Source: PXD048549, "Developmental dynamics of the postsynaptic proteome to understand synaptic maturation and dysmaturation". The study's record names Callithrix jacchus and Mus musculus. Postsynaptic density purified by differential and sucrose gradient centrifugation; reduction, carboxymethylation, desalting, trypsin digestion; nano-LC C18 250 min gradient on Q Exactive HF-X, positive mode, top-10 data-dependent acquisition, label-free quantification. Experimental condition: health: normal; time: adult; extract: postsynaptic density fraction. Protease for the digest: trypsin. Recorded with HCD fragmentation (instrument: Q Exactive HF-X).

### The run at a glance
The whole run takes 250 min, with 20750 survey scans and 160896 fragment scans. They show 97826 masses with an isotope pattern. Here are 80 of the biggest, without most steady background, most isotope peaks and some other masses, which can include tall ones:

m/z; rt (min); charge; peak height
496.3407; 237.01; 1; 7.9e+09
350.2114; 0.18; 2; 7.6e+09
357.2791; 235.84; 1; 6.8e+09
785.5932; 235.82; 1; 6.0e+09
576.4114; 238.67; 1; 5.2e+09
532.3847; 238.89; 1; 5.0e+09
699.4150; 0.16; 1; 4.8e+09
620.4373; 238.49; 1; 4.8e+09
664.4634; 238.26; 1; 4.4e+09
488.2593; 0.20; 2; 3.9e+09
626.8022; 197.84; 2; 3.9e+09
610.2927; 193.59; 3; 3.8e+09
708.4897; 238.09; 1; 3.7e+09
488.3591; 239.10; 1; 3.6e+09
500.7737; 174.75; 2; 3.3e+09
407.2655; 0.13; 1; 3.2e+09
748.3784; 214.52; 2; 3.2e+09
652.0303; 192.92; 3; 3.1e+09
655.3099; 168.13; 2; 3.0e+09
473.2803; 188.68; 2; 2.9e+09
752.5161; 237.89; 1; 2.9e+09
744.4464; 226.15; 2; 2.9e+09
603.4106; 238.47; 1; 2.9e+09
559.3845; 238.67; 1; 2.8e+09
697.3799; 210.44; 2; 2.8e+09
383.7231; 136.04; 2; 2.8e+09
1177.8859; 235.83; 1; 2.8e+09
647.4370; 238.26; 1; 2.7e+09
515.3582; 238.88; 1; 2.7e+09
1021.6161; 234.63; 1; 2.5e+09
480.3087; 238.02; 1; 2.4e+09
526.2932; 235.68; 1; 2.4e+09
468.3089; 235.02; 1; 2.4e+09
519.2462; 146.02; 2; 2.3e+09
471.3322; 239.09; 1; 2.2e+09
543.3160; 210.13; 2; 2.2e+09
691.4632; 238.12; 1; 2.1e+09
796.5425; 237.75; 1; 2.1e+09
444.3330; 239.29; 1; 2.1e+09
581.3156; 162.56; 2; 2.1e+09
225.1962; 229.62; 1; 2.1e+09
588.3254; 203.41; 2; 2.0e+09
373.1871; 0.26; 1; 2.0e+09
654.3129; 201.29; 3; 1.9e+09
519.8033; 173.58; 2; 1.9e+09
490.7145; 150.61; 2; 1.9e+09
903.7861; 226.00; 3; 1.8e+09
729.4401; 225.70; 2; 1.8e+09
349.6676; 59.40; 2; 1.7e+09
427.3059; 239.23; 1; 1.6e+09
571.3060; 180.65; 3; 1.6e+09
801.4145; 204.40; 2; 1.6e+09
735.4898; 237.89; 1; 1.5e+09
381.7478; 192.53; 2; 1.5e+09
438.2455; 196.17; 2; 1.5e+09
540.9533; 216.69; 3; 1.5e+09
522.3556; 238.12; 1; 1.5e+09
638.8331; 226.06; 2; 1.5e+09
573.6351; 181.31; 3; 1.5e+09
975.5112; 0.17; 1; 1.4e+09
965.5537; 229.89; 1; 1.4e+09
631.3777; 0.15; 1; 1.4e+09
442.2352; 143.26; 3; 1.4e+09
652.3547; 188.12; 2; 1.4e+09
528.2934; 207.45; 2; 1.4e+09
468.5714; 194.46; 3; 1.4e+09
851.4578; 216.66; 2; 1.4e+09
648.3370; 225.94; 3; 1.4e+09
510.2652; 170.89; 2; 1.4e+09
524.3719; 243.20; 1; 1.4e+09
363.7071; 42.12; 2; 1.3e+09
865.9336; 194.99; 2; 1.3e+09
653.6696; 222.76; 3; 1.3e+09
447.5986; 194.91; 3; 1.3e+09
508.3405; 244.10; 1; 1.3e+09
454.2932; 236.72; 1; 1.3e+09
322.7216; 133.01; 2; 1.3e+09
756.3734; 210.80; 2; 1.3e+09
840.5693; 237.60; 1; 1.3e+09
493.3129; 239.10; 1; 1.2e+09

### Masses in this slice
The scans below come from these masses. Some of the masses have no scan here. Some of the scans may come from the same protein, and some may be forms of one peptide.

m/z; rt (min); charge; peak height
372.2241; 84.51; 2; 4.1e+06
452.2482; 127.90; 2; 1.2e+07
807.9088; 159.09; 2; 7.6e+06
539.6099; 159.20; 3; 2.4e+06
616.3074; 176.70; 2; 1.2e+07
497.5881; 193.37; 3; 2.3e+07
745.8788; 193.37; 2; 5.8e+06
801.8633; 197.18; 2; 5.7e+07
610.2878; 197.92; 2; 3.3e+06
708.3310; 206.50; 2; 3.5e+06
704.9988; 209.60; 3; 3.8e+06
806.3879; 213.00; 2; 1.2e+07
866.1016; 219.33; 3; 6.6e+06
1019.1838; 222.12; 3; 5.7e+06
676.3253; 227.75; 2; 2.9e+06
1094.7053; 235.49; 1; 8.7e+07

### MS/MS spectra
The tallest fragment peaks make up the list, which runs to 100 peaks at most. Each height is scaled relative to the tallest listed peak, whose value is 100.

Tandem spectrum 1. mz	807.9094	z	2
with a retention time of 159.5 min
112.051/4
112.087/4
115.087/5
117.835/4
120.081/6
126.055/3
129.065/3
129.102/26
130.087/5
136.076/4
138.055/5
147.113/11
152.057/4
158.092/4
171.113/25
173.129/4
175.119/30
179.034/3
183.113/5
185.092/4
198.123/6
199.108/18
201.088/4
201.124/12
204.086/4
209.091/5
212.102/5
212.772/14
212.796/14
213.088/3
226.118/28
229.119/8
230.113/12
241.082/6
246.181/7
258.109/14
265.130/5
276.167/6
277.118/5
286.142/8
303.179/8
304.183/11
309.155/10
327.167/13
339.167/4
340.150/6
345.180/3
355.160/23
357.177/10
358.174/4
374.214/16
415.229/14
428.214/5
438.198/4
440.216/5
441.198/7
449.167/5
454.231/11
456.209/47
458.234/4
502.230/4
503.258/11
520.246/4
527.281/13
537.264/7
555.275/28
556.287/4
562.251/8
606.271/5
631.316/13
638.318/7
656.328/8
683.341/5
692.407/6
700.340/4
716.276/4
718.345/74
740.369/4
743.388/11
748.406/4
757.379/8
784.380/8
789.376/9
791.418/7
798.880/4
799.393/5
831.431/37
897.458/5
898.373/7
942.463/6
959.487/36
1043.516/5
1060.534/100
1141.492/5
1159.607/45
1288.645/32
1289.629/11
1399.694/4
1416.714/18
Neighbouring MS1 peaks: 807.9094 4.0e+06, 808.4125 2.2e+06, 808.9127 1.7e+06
Ion assignments: y1 +R 175.119; y2 +Q 303.179; y3 +A 374.214; y4 +E 503.258; y5 +Q 631.316; y6 +S 718.345; y7 +I 831.431; y8 +Q 959.487; y9 +T 1060.534; y10 +V 1159.607; y11 +E 1288.645; y12 +Q 1416.714; y13²⁺ +P 757.379; b2 +TP 199.108; b3 +Q 327.167; b4 +E 456.209; b5 +V 555.275; b6 +T 656.328; b7 +Q 784.380; b8 +I 897.458; y1-NH3 158.092; y6-H2O 700.340; y8-NH3 942.463; y9-NH3 1043.516; y12-NH3 1399.694; b3-H2O 309.155; b4-H2O 438.198; b5-H2O 537.264; b6-H2O 638.318; a2 171.113; a4 428.214; a5 527.281; prec-NH3²⁺ 799.393; int VT-CO 173.129; int VT-H2O 183.113; int PQ-CO 198.123; int EA 201.088; int VT 201.124; int TQ-H2O 212.102; int PQ 226.118; int EV 229.119; int TQ 230.113; int QE 258.109; int QEV-H2O 339.167; int PQE 355.160; int QEV 357.177; int PQEV 454.231; R-NH3 immonium 112.087
Possible peptides:
* TPQEVTQISQEAQR, near certain
From: Trifunctional enzyme subunit alpha, mitochondrial (HADHA, F7HUX7)

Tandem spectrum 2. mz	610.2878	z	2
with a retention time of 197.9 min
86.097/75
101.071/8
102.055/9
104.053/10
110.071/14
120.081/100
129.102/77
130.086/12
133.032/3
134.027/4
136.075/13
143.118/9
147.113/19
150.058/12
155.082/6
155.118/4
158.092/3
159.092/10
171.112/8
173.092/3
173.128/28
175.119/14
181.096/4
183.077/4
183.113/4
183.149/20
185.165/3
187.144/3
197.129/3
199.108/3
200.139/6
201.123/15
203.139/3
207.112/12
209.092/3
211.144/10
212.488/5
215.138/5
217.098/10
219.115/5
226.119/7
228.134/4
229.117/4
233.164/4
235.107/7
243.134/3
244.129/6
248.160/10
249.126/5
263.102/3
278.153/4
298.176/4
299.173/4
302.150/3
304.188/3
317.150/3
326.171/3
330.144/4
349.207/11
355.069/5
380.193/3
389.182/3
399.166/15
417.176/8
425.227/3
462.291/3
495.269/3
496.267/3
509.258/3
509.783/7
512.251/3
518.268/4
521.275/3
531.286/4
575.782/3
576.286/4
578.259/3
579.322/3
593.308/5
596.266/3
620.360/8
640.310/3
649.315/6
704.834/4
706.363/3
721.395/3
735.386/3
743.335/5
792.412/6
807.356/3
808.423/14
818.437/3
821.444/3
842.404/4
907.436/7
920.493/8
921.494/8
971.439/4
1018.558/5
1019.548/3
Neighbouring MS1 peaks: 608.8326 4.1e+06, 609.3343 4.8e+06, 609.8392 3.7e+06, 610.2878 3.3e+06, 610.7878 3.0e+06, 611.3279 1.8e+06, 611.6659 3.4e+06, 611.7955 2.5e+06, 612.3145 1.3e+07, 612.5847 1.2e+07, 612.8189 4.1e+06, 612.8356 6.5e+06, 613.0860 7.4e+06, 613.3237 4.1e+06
Ion assignments: y1 +M 150.058; y2 +V 249.126; b2 +EL 243.134; b3 +H 380.193; b5 +SE 596.266; b6 +F 743.335; b7 +V 842.404; b8 +E 971.439; b5-H2O 578.259; a1 102.055; a2 215.138; L/I immonium 86.097; M immonium 104.053; H immonium 110.071; F immonium 120.081
Possible peptides:
* ELHSEFVEVM, likely
From: Trifunctional enzyme subunit alpha, mitochondrial (HADHA, F7HUX7), if the peptide is right

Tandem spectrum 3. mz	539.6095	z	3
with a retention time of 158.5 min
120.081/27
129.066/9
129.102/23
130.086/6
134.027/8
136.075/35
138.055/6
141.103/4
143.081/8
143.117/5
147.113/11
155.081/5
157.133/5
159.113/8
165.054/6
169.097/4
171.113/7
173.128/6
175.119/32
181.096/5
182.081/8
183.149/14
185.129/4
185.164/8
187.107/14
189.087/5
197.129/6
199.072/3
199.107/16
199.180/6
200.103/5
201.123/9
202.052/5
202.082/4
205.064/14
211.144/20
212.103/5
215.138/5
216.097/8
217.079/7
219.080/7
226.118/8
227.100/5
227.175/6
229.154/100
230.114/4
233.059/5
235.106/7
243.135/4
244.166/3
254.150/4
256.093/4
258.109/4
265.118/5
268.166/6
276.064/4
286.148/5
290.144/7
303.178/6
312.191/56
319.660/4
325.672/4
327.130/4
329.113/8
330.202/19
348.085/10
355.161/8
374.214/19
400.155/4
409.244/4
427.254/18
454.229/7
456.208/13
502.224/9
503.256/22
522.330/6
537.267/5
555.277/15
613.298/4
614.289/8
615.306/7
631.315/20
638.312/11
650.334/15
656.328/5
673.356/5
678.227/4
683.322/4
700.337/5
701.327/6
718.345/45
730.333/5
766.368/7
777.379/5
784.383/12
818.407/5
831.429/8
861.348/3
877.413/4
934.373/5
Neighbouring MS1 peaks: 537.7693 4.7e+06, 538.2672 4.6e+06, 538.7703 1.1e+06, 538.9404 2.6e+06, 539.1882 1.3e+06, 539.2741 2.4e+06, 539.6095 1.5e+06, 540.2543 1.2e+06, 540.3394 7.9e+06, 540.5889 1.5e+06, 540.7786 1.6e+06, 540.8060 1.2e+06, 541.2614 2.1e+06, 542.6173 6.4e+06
Ion assignments: y1 +R 175.119; y2 +Q 303.178; y3 +A 374.214; y4 +E 503.256; y5 +Q 631.315; y6 +S 718.345; y7 +I 831.429; b2 +TP 199.107; b4 +QE 456.208; b5 +V 555.277; b6 +T 656.328; b7 +Q 784.383; y2-NH3 286.148; y5-H2O 613.298; y5-NH3 614.289; y6-H2O 700.337; b2-H2O 181.096; b5-H2O 537.267; b6-H2O 638.312; b7-H2O 766.368; a2 171.113; int PQE 355.161; int PQEV 454.229
Possible peptides:
* TPQEVTQISQEAQR picked at isotope +2, near certain
From: Trifunctional enzyme subunit alpha, mitochondrial (HADHA, F7HUX7)

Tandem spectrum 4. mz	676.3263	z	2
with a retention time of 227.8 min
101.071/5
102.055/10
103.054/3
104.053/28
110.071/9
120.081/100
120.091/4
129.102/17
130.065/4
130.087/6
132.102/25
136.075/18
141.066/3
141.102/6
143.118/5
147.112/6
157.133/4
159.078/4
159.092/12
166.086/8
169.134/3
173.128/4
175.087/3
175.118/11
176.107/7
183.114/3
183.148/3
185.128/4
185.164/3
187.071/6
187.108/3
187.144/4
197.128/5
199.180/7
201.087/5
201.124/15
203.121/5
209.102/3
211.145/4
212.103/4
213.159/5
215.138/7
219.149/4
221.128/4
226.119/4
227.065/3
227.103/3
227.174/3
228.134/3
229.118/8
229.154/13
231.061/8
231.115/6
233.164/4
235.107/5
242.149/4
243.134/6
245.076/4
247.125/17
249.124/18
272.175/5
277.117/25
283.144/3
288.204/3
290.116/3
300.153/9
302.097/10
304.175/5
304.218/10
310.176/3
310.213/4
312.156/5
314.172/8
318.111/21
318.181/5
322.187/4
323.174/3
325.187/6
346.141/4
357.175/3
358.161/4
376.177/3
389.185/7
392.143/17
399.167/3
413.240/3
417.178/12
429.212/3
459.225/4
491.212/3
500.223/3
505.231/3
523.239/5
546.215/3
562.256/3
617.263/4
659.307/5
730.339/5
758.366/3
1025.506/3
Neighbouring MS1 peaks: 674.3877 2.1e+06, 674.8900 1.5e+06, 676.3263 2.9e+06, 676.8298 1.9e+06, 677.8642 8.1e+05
Ion assignments: y1 +L 132.102; y2 +D 247.125; y3 +E 376.177; y4 +F 523.239; b2 +AD 187.071; b3 +M 318.111; b4 +V 417.178; b6 +IE 659.307; b7 +A 730.339; y2-H2O 229.118; y3-H2O 358.161; y4-H2O 505.231; b4-H2O 399.167; a2 159.078; a3 290.116; a4 389.185; int EAV 300.153; int IEA 314.172; int AVF 318.181; int DMV 346.141; int FED 392.143; int VIEA 413.240; int DMVI 459.225; int VFED 491.212; E immonium 102.055; M immonium 104.053; F immonium 120.081
Possible peptides:
* ADMVIEAVFEDL, near certain
From: Trifunctional enzyme subunit alpha, mitochondrial (HADHA, F7HUX7)

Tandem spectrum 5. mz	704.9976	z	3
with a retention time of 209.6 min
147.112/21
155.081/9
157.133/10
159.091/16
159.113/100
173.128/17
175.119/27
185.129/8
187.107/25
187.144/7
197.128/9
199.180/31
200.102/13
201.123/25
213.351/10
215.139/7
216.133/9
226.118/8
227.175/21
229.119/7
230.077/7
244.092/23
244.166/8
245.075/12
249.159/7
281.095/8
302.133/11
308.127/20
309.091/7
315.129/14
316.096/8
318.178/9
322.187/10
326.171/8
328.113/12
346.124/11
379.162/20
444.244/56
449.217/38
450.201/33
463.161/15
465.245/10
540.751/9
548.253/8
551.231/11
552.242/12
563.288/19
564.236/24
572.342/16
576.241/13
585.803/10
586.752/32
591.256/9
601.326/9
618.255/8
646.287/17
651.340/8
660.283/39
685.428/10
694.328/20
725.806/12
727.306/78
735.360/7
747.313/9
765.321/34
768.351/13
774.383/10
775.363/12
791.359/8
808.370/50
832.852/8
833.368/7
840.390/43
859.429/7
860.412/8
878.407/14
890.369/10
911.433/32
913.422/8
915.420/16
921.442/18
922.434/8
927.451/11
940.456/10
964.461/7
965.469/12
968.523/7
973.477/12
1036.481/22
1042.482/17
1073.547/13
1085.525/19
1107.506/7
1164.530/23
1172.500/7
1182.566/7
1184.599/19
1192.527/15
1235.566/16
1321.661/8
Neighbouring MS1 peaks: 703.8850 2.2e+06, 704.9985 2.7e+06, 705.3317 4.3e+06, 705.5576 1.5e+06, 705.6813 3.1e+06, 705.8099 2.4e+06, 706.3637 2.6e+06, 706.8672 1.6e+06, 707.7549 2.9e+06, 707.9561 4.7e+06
Ion assignments: y1 +K 147.112; y2 +C(+58.01) 308.127; y3 +A 379.162; y4 +A 450.201; y5 +L 563.288; y6 +M 694.328; y7 +N 808.370; y8 +I 921.442; y9 +D 1036.481; y10 +A 1107.506; y11 +G 1164.530; y12 +A 1235.566; b6 618.255; b7 +F 765.321; b8 +I 878.407; b12 1192.527; b7-H2O 747.313; b8-H2O 860.412; int AGA 200.102; int GAD 244.092; int AGAD 315.129; int PGC(+58.01) 316.096; int PGC(+58.01)F 463.161
Possible peptides:
* SSKPGC(+58.01)FIAGADINMLAAC(+58.01)K, near certain
From: Trifunctional enzyme subunit alpha, mitochondrial (HADHA, F7HUX7)

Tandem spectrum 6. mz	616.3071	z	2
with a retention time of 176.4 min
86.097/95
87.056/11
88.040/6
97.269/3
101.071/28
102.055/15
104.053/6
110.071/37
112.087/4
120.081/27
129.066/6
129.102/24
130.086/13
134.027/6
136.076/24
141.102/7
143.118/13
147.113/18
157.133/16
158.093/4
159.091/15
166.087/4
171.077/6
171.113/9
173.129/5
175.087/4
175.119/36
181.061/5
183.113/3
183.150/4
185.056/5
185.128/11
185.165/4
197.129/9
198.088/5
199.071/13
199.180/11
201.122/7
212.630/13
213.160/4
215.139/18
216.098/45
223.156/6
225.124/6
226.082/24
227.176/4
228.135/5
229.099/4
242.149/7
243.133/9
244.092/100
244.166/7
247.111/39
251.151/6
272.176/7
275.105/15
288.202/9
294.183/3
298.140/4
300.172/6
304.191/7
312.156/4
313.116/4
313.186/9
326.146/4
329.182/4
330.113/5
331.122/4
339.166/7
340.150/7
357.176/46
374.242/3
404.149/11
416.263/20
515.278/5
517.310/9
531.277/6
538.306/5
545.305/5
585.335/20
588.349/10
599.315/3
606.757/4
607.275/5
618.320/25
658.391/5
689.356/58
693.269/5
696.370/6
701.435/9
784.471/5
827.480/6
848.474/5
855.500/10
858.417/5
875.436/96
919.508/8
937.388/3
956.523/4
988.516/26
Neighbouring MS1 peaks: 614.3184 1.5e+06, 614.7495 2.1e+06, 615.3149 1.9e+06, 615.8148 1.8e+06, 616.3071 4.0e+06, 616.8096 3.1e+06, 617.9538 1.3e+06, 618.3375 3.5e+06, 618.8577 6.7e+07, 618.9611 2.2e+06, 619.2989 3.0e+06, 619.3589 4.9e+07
Ion assignments: y1 +R 175.119; y2 +I 288.202; y3 +Q 416.263; y5 +SD 618.320; y6 +A 689.356; y7 +W 875.436; y8 +I 988.516; b2 +NE 244.092; b3 +I 357.176; y1-NH3 158.093; y7-NH3 858.417; b2-H2O 226.082; b3-H2O 339.166; b3-NH3 340.150; a1 87.056; a2 216.098; a3 329.182; int EI-CO 215.139; int EI-H2O 225.124; int QI 242.149; int EI 243.133; int IW-CO 272.176; int IW 300.172; int SDQ-H2O 313.116; int SDQ 331.122; L/I immonium 86.097; D immonium 88.040; Q immonium 101.071; E immonium 102.055; R-NH3 immonium 112.087; W immonium 159.091
Possible peptides:
* NEIWASDQIR, near certain
From: Trifunctional enzyme subunit alpha, mitochondrial (HADHA, F7HUX7)

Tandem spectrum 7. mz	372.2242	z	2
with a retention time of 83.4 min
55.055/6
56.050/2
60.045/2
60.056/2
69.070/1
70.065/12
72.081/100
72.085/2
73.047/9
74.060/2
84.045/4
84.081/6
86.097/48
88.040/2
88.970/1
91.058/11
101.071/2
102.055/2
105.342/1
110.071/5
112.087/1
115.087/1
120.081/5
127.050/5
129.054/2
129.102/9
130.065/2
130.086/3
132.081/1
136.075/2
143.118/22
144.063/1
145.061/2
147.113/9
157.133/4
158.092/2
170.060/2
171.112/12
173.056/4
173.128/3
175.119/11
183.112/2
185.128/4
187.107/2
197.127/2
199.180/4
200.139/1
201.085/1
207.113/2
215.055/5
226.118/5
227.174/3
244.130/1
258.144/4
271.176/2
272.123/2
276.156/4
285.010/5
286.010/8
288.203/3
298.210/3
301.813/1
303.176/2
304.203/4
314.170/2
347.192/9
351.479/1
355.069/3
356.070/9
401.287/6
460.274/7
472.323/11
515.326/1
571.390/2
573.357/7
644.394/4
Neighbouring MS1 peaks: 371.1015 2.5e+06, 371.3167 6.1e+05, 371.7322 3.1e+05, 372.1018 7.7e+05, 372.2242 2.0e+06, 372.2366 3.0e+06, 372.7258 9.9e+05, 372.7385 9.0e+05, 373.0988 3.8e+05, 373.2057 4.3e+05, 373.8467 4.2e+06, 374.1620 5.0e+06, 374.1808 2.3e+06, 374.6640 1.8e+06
Ion assignments: y1 +R 175.119; y2 +I 288.203; y3 +I 401.287; y4 +A 472.323; y5 +V 571.390; b2 +GD 173.056; b3 +V 272.123; y1-NH3 158.092; y2-NH3 271.176; a2 145.061; a3 244.130; int VA-CO 143.118; int AI-CO 157.133; int VA 171.112; int AI 185.128; int II-CO 199.180; int II 227.174; int AII 298.210; V immonium 72.081; L/I immonium 86.097; D immonium 88.040; R-NH3 immonium 112.087
Possible peptides:
* GDVAIIR, very likely
From: Trifunctional enzyme subunit alpha, mitochondrial (HADHA, F7HUX7)

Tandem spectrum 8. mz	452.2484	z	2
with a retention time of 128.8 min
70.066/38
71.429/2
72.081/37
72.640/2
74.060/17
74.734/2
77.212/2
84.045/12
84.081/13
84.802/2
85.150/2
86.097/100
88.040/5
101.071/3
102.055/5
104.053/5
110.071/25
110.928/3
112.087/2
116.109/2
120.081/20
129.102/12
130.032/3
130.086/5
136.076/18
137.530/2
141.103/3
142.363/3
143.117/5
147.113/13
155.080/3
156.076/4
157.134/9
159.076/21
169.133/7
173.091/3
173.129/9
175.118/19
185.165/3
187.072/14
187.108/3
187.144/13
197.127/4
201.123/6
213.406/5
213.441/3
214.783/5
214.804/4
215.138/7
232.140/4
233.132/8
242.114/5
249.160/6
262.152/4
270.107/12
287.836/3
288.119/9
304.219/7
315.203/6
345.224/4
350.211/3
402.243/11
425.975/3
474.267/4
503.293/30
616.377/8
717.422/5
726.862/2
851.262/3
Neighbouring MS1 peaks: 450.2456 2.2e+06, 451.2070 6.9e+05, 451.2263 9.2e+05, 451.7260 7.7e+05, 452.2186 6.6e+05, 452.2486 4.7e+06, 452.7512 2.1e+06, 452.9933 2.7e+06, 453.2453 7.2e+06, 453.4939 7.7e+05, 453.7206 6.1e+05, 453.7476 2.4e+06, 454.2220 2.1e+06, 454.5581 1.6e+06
Ion assignments: y1 +R 175.118; y2 +G 232.140; y3 +L 345.224; y4 +G 402.243; y5 +T 503.293; y6 +L 616.377; y7 +T 717.422; b2 +DA 187.072; b3 +T 288.119; y7-H2O²⁺ 350.211; b3-H2O 270.107; a1 88.040; a2 159.076; T immonium 74.060; L/I immonium 86.097; R-NH3 immonium 112.087
Possible peptides:
* DATLTGLGR, near certain
From: Trifunctional enzyme subunit alpha, mitochondrial (HADHA, F7HUX7)

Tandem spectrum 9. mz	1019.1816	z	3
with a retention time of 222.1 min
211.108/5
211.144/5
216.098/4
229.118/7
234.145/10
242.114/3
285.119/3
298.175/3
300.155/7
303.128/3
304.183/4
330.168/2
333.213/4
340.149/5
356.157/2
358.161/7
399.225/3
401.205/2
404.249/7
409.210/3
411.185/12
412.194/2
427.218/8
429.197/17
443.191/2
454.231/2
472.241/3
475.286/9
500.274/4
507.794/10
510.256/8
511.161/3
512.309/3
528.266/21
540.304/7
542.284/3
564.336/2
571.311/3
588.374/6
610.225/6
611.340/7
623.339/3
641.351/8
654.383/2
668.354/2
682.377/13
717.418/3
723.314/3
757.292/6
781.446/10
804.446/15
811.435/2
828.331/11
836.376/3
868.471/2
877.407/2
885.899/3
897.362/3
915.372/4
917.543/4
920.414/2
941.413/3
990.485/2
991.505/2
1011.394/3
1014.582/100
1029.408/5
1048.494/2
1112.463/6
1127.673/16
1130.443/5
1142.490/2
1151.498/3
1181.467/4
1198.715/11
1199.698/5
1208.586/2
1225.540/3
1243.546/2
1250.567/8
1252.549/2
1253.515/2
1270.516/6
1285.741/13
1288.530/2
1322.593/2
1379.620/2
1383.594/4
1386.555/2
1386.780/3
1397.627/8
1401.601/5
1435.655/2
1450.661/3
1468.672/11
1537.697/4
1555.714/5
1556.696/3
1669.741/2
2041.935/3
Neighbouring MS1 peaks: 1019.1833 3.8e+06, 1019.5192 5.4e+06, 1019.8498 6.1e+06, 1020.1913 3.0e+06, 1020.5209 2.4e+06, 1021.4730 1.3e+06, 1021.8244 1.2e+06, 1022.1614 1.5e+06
Ion assignments: y2 +SK 234.145; y3 +V 333.213; y4 +A 404.249; y5 +A 475.286; y6 +I 588.374; y7 +E 717.418; y8 +S 804.446; y9 +I 917.543; y10 +P 1014.582; y10²⁺ 507.794; y11 +L 1127.673; y11²⁺ 564.336; y12 +A 1198.715; y13 +S 1285.741; y14 +T 1386.780; b2 +EV 229.118; b3 +E 358.161; b4 +A 429.197; b5 +V 528.266; b6 +I 641.351; b9 +PDH 990.485; b10 +C(+58.01) 1151.498; b11 +V 1250.567; b12 +F 1397.627; b13 +A 1468.672; b14 +S 1555.714; b15 +N 1669.741; b16²⁺ +T 885.899; b19 +SAL 2041.935; b2-H2O 211.108; b3-H2O 340.149; b4-H2O 411.185; b5-H2O 510.256; b6-H2O 623.339; b12-H2O 1379.620; b13-H2O 1450.661; b14-H2O 1537.697; b17-H2O²⁺ 920.414; a3 330.168; a4 401.205; a5 500.274; int IP 211.144; int NT 216.098; int SNT-H2O 285.119; int PIS 298.175; int VEA 300.155; int SNT 303.128; int VEAV 399.225; int PISE 427.218; int PDHC(+58.01) 511.161; int PISEI 540.304; int PDHC(+58.01)V 610.225; int PISEIA 611.340; int PDHC(+58.01)VF 757.292
Possible peptides:
* EVEAVIPDHC(+58.01)VFASNTSALPISEIAAVSK, near certain
From: Trifunctional enzyme subunit alpha, mitochondrial (HADHA, F7HUX7)

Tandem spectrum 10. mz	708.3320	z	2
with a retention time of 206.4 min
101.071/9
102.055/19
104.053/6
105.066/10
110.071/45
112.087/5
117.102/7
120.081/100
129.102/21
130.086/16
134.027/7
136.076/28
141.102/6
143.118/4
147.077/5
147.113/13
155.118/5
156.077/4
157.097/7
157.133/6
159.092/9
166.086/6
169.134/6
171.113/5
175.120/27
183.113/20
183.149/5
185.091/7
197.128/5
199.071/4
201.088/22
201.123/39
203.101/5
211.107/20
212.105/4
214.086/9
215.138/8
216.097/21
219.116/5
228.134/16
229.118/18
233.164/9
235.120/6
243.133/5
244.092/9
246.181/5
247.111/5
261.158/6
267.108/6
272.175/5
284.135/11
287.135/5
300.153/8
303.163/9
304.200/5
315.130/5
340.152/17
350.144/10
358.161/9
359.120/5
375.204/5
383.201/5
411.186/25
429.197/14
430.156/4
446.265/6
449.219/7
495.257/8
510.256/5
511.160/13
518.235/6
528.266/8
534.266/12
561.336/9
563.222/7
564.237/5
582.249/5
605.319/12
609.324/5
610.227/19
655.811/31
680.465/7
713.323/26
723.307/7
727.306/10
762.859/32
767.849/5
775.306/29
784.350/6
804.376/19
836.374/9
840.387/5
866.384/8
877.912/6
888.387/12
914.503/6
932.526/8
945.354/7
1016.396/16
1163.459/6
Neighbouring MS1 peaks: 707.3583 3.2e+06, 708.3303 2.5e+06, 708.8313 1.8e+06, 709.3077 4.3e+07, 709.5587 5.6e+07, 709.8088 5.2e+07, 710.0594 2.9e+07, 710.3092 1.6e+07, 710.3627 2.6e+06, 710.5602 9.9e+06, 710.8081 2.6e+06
Compared with scan 9, this peptide measures about 1639.87 Da lighter. Shared peaks include that scan's b2, b3, b4 and b5.
Ion assignments: y1 +F 166.086; y4 +HC(+58.01)V 563.222; y6 +PD 775.306; y7 +I 888.387; b2 +EV 229.118; b3 +E 358.161; b4 +A 429.197; b5 +V 528.266; b2-H2O 211.107; b3-H2O 340.152; b4-H2O 411.186; b5-H2O 510.256; a1 102.055; a2 201.123; int VEA 300.153; int PDH 350.144; int PDHC(+58.01) 511.160; int PDHC(+58.01)V 610.227; H immonium 110.071; F immonium 120.081
Possible peptides:
* EVEAVIPDHC(+58.01)VF, near certain
From: Trifunctional enzyme subunit alpha, mitochondrial (HADHA, F7HUX7)

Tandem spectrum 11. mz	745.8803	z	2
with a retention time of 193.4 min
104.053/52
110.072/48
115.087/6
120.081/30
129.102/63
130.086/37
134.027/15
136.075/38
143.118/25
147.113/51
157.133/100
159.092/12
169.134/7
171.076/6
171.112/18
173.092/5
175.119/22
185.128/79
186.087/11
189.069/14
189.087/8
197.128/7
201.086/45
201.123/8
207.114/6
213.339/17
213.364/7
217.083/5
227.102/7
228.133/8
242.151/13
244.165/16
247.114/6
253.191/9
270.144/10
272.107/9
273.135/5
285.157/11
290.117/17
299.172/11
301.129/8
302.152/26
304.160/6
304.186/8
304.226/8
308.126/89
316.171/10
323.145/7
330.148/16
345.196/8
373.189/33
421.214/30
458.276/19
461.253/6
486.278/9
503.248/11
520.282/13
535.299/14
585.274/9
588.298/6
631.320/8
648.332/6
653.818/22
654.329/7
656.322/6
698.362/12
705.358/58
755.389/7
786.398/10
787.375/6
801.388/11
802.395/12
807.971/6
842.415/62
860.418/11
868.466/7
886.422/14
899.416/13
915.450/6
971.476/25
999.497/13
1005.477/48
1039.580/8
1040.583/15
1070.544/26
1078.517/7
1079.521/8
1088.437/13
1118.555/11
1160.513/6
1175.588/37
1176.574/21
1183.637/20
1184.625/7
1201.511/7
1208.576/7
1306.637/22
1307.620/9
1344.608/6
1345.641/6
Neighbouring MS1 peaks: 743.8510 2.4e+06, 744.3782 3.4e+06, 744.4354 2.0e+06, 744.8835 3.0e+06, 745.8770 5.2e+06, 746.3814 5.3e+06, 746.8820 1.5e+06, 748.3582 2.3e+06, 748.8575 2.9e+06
Ion assignments: y1 +K 147.113; y2 +C(+58.01) 308.126; y3 +L 421.214; y4 +V 520.282; y5 +Q 648.332; y6 +G 705.358; y7 +H 842.415; y8 +Y 1005.477; y8²⁺ 503.248; y9 +L 1118.555; y10 +G 1175.588; y10²⁺ 588.298; y11 +M 1306.637; y11²⁺ 653.818; b2 +AL 185.128; b3 +M 316.171; b4 +G 373.189; b5 +L 486.278; b7 +YH 786.398; b9 +GQ 971.476; b10 +V 1070.544; b11 +L 1183.637; y1-H2O 129.102; y1-NH3 130.086; y2-H2O 290.117; b6-H2O 631.320; a2 157.133; a4 345.196; a5 458.276; int GL-CO 143.118; int GL 171.112; int GQ 186.087; int MG 189.069; int QV 228.133; int YH-CO 273.135; int GQV 285.157; int YH 301.129; int LMG 302.152; int HGQ 323.145; M immonium 104.053; H immonium 110.072; Y immonium 136.075
Possible peptides:
* ALMGLYHGQVLC(+58.01)K, near certain
From: Trifunctional enzyme subunit alpha, mitochondrial (HADHA, F7HUX7)

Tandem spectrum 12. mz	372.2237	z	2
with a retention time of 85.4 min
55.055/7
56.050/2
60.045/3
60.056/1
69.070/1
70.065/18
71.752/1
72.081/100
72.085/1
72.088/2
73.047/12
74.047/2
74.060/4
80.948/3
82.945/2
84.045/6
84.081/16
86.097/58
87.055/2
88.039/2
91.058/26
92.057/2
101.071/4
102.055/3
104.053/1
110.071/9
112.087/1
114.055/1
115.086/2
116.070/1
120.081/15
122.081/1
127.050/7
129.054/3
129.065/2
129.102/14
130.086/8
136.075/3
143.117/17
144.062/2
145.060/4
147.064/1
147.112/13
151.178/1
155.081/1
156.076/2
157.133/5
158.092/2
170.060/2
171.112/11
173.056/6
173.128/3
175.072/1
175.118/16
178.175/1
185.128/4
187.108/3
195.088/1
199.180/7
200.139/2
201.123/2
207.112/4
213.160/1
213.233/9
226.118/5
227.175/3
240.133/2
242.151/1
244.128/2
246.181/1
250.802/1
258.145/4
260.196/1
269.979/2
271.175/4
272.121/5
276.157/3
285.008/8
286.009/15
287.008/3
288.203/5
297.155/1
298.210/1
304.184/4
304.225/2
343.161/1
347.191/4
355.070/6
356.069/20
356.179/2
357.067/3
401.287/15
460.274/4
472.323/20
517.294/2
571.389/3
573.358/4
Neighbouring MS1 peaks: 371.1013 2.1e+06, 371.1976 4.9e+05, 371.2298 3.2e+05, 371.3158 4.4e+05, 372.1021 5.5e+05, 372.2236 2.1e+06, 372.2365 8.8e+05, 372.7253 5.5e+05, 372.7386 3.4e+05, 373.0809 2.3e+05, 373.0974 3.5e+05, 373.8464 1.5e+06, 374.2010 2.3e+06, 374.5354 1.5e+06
Same precursor as scan 7, but 2 min later. The peaks in common include scan 7's b2, b3, y1, y2, y3, y4 and y5.
Ion assignments: y1 +R 175.118; y2 +I 288.203; y3 +I 401.287; y4 +A 472.323; y5 +V 571.389; b2 +GD 173.056; b3 +V 272.121; b4 +A 343.161; y1-NH3 158.092; y2-NH3 271.175; a2 145.060; a3 244.128; int AII 298.210; V immonium 72.081; L/I immonium 86.097; D immonium 88.039; R-NH3 immonium 112.087
Possible peptides:
* GDVAIIR, very likely
From: Trifunctional enzyme subunit alpha, mitochondrial (HADHA, F7HUX7)

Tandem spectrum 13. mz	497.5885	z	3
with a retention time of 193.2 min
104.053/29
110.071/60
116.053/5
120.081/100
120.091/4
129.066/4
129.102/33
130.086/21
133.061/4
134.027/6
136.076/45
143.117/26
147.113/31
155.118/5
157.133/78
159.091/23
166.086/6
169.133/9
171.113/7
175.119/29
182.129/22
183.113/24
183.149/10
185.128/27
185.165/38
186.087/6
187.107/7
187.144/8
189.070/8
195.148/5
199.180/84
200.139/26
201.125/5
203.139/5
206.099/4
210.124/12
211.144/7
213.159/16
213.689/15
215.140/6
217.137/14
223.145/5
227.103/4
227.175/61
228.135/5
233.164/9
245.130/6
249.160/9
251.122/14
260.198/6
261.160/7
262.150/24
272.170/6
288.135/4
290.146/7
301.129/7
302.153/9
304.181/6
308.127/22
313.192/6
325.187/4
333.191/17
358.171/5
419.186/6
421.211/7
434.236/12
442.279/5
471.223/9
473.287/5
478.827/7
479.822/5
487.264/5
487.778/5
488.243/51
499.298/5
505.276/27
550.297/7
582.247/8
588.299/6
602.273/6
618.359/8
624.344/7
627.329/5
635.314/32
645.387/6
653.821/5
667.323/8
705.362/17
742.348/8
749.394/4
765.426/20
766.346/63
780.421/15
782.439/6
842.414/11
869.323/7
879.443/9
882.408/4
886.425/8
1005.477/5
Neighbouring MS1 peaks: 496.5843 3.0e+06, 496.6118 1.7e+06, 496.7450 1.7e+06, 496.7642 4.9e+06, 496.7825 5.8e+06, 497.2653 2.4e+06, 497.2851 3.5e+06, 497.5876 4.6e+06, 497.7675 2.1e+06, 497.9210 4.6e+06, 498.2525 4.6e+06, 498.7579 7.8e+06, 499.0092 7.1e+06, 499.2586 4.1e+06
The same neutral mass as scan 11, at another charge and at about the same time. Recurring here: scan 11's y1, y2, y3, y6, y7, y8, y10²⁺ and y11²⁺.
Ion assignments: y1 +K 147.113; y2 +C(+58.01) 308.127; y3 +L 421.211; y6 +GQV 705.362; y7 +H 842.414; y8 +Y 1005.477; y10²⁺ +GL 588.299; y11²⁺ +M 653.821; b2 +AL 185.128; y1-H2O 129.102; y1-NH3 130.086; a2 157.133; int LMG 302.153; M immonium 104.053; H immonium 110.071; Y immonium 136.076
Possible peptides:
* ALMGLYHGQVLC(+58.01)K, near certain
From: Trifunctional enzyme subunit alpha, mitochondrial (HADHA, F7HUX7)

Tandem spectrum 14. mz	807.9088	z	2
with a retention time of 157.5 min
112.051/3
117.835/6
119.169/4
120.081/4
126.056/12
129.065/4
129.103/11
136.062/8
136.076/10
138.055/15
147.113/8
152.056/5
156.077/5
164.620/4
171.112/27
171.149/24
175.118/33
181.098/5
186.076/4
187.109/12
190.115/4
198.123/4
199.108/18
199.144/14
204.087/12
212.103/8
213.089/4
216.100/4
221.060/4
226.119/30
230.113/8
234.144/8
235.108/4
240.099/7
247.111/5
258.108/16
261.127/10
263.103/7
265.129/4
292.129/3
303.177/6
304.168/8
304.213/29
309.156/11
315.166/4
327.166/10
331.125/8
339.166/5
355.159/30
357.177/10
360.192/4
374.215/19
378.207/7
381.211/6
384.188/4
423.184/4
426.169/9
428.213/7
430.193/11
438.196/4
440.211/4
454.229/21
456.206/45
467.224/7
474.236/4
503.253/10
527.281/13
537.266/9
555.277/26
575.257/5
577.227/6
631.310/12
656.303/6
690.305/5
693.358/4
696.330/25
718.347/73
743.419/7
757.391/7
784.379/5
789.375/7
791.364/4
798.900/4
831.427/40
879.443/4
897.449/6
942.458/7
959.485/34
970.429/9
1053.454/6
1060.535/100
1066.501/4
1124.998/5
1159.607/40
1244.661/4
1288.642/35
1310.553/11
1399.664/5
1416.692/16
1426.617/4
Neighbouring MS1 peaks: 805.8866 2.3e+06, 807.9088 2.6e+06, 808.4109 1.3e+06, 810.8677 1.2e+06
Same precursor as scan 1, but 2 min earlier. The peaks in common include that scan's y6, y7, y8, y9, y10, y11, y12 and y13²⁺.
Ion assignments: y1 +R 175.118; y2 +Q 303.177; y3 +A 374.215; y4 +E 503.253; y5 +Q 631.310; y6 +S 718.347; y7 +I 831.427; y8 +Q 959.485; y9 +T 1060.535; y10 +V 1159.607; y11 +E 1288.642; y12 +Q 1416.692; y13²⁺ +P 757.391; b2 +TP 199.108; b3 +Q 327.166; b4 +E 456.206; b5 +V 555.277; b7 +TQ 784.379; y8-NH3 942.458; y12-NH3 1399.664; b2-H2O 181.098; b3-H2O 309.156; b4-H2O 438.196; b5-H2O 537.266; b8-H2O 879.443; a2 171.112; a4 428.213; a5 527.281; prec-H2O²⁺ 798.900; int PQ-CO 198.123; int TQ-H2O 212.103; int PQ 226.119; int TQ 230.113; int QE-H2O 240.099; int QE 258.108; int QEV-H2O 339.166; int PQE 355.159; int QEV 357.177; int PQEV 454.229
Possible peptides:
* TPQEVTQISQEAQR, near certain
From: Trifunctional enzyme subunit alpha, mitochondrial (HADHA, F7HUX7)

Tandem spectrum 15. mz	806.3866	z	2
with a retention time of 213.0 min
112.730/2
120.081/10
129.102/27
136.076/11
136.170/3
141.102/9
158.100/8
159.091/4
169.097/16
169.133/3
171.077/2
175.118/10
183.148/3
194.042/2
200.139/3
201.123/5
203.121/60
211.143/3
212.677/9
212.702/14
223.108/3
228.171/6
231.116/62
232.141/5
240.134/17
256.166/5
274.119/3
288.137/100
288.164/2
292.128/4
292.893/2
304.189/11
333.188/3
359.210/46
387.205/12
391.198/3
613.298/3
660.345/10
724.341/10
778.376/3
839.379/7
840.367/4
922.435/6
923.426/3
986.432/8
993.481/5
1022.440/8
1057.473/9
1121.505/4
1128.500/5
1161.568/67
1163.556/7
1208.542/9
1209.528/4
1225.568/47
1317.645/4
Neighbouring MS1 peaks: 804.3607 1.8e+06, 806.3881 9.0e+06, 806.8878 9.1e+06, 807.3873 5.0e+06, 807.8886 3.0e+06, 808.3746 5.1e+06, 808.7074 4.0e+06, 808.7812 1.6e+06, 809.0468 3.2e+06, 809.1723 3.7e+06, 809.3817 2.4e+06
Ion assignments: y1 +R 175.118; y2 +G 232.141; y3 +T 333.188; y6 +MM(+15.99)L 724.341; y7 +D 839.379; y8 +F 986.432; y9 +A 1057.473; y10 +A 1128.500; y11 +P 1225.568; y11²⁺ 613.298; b2 +MV 231.116; b3 +G 288.137; b4 +V 387.205; y6-CH4SO 660.345; y9-CH4SO 993.481; y11-CH4SO 1161.568; y11-NH3 1208.542; a2 203.121; a4 359.210; int PA-CO 141.102; int PA 169.097; int PAA 240.134; int VGV 256.166; F immonium 120.081
Possible peptides:
* MVGVPAAFDMM(+15.99)LTGR, toss-up
* MVGVPAAFDM(+15.99)MLTGR, toss-up
The peaks do not settle the modification site.
From: Trifunctional enzyme subunit alpha, mitochondrial (HADHA, F7HUX7)

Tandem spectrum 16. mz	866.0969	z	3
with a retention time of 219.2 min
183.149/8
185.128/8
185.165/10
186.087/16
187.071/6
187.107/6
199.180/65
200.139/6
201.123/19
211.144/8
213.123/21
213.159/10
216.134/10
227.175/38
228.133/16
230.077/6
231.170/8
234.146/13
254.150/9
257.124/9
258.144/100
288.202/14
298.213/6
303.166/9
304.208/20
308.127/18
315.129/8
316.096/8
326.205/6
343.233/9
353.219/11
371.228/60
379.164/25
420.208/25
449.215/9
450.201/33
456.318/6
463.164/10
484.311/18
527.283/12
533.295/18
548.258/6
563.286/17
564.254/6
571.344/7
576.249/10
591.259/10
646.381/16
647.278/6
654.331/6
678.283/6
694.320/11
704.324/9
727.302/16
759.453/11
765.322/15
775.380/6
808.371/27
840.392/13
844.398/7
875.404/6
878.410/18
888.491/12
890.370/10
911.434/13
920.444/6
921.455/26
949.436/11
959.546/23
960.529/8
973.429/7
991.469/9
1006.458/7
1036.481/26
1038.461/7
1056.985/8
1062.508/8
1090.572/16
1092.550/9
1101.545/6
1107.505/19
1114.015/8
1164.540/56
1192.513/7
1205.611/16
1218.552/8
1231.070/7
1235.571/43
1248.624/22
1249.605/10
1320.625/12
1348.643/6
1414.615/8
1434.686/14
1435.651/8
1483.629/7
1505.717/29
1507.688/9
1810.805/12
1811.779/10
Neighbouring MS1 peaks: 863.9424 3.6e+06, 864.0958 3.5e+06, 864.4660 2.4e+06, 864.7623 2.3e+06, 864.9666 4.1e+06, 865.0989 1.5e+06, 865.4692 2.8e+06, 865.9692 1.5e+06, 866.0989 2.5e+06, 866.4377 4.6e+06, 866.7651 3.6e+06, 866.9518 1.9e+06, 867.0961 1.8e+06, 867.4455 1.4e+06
Against scan 5, this peptide measures about 483.30 Da heavier. Shared peaks include that scan's y5, y6, y7, y8, y9, y10, y11 and y12. Shifted by that mass: that scan's b6 to 1101.545 (b11 here), b7 to 1248.624 (b12 here).
Ion assignments: y2 +C(+58.01)K 308.127; y3 +A 379.164; y4 +A 450.201; y5 +L 563.286; y6 +M 694.320; y7 +N 808.371; y8 +I 921.455; y9 +D 1036.481; y10 +A 1107.505; y11 +G 1164.540; y12 +A 1235.571; y13 +I 1348.643; y17 1810.805; y20²⁺ +SSK 1056.985; b3 +SAV 258.144; b4 +L 371.228; b5 +I 484.311; b6 +S 571.344; b11 1101.545; b12 +F 1248.624; y12-NH3 1218.552; b4-H2O 353.219; a4 343.233; a5 456.318; int SSK 303.166; int AGAD 315.129; int PGC(+58.01) 316.096; int PGC(+58.01)F 463.164; int PGC(+58.01)FI 576.249
Possible peptides:
* SAVLISSKPGC(+58.01)FIAGADINMLAAC(+58.01)K, near certain
From: Trifunctional enzyme subunit alpha, mitochondrial (HADHA, F7HUX7)
Likely also present: LIANDDMAELLLGESK [z=2] - b2 227.175; y2 234.146; b3 298.213; y4 420.208; b5 527.283; y5 533.295; b9 973.429; y10 1090.572; y11 1205.611; y12 1320.625; y14 1505.717

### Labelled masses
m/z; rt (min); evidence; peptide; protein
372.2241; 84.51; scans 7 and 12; GDVAIIR; HADHA
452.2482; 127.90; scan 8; DATLTGLGR; HADHA
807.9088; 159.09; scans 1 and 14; TPQEVTQISQEAQR; HADHA
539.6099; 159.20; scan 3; TPQEVTQISQEAQR picked at isotope +2; HADHA
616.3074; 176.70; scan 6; NEIWASDQIR; HADHA
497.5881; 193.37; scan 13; ALMGLYHGQVLC(+58.01)K; HADHA
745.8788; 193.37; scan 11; ALMGLYHGQVLC(+58.01)K; HADHA
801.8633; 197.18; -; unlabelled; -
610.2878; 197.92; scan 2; ELHSEFVEVM (uncertain); HADHA, if the peptide is right
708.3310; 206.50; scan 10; EVEAVIPDHC(+58.01)VF; HADHA
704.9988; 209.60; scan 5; SSKPGC(+58.01)FIAGADINMLAAC(+58.01)K; HADHA
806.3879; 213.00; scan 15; MVGVPAAFDMM(+15.99)LTGR (site uncertain); HADHA
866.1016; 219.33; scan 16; SAVLISSKPGC(+58.01)FIAGADINMLAAC(+58.01)K; HADHA
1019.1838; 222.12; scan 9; EVEAVIPDHC(+58.01)VFASNTSALPISEIAAVSK; HADHA
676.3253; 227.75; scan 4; ADMVIEAVFEDL; HADHA
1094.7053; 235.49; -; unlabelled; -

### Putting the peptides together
- Scans 1, 3, 4, 5, 6, 7, 8, 9, 10, 11, 12, 13, 14, 15 and 16: 11 peptides of Trifunctional enzyme subunit alpha, mitochondrial (HADHA, F7HUX7). These scans cover residues 47-53, 77-125, 191-205, 338-350, 391-399, 441-452 and 461-489 of its 763 residues. Scan 2 may belong here too.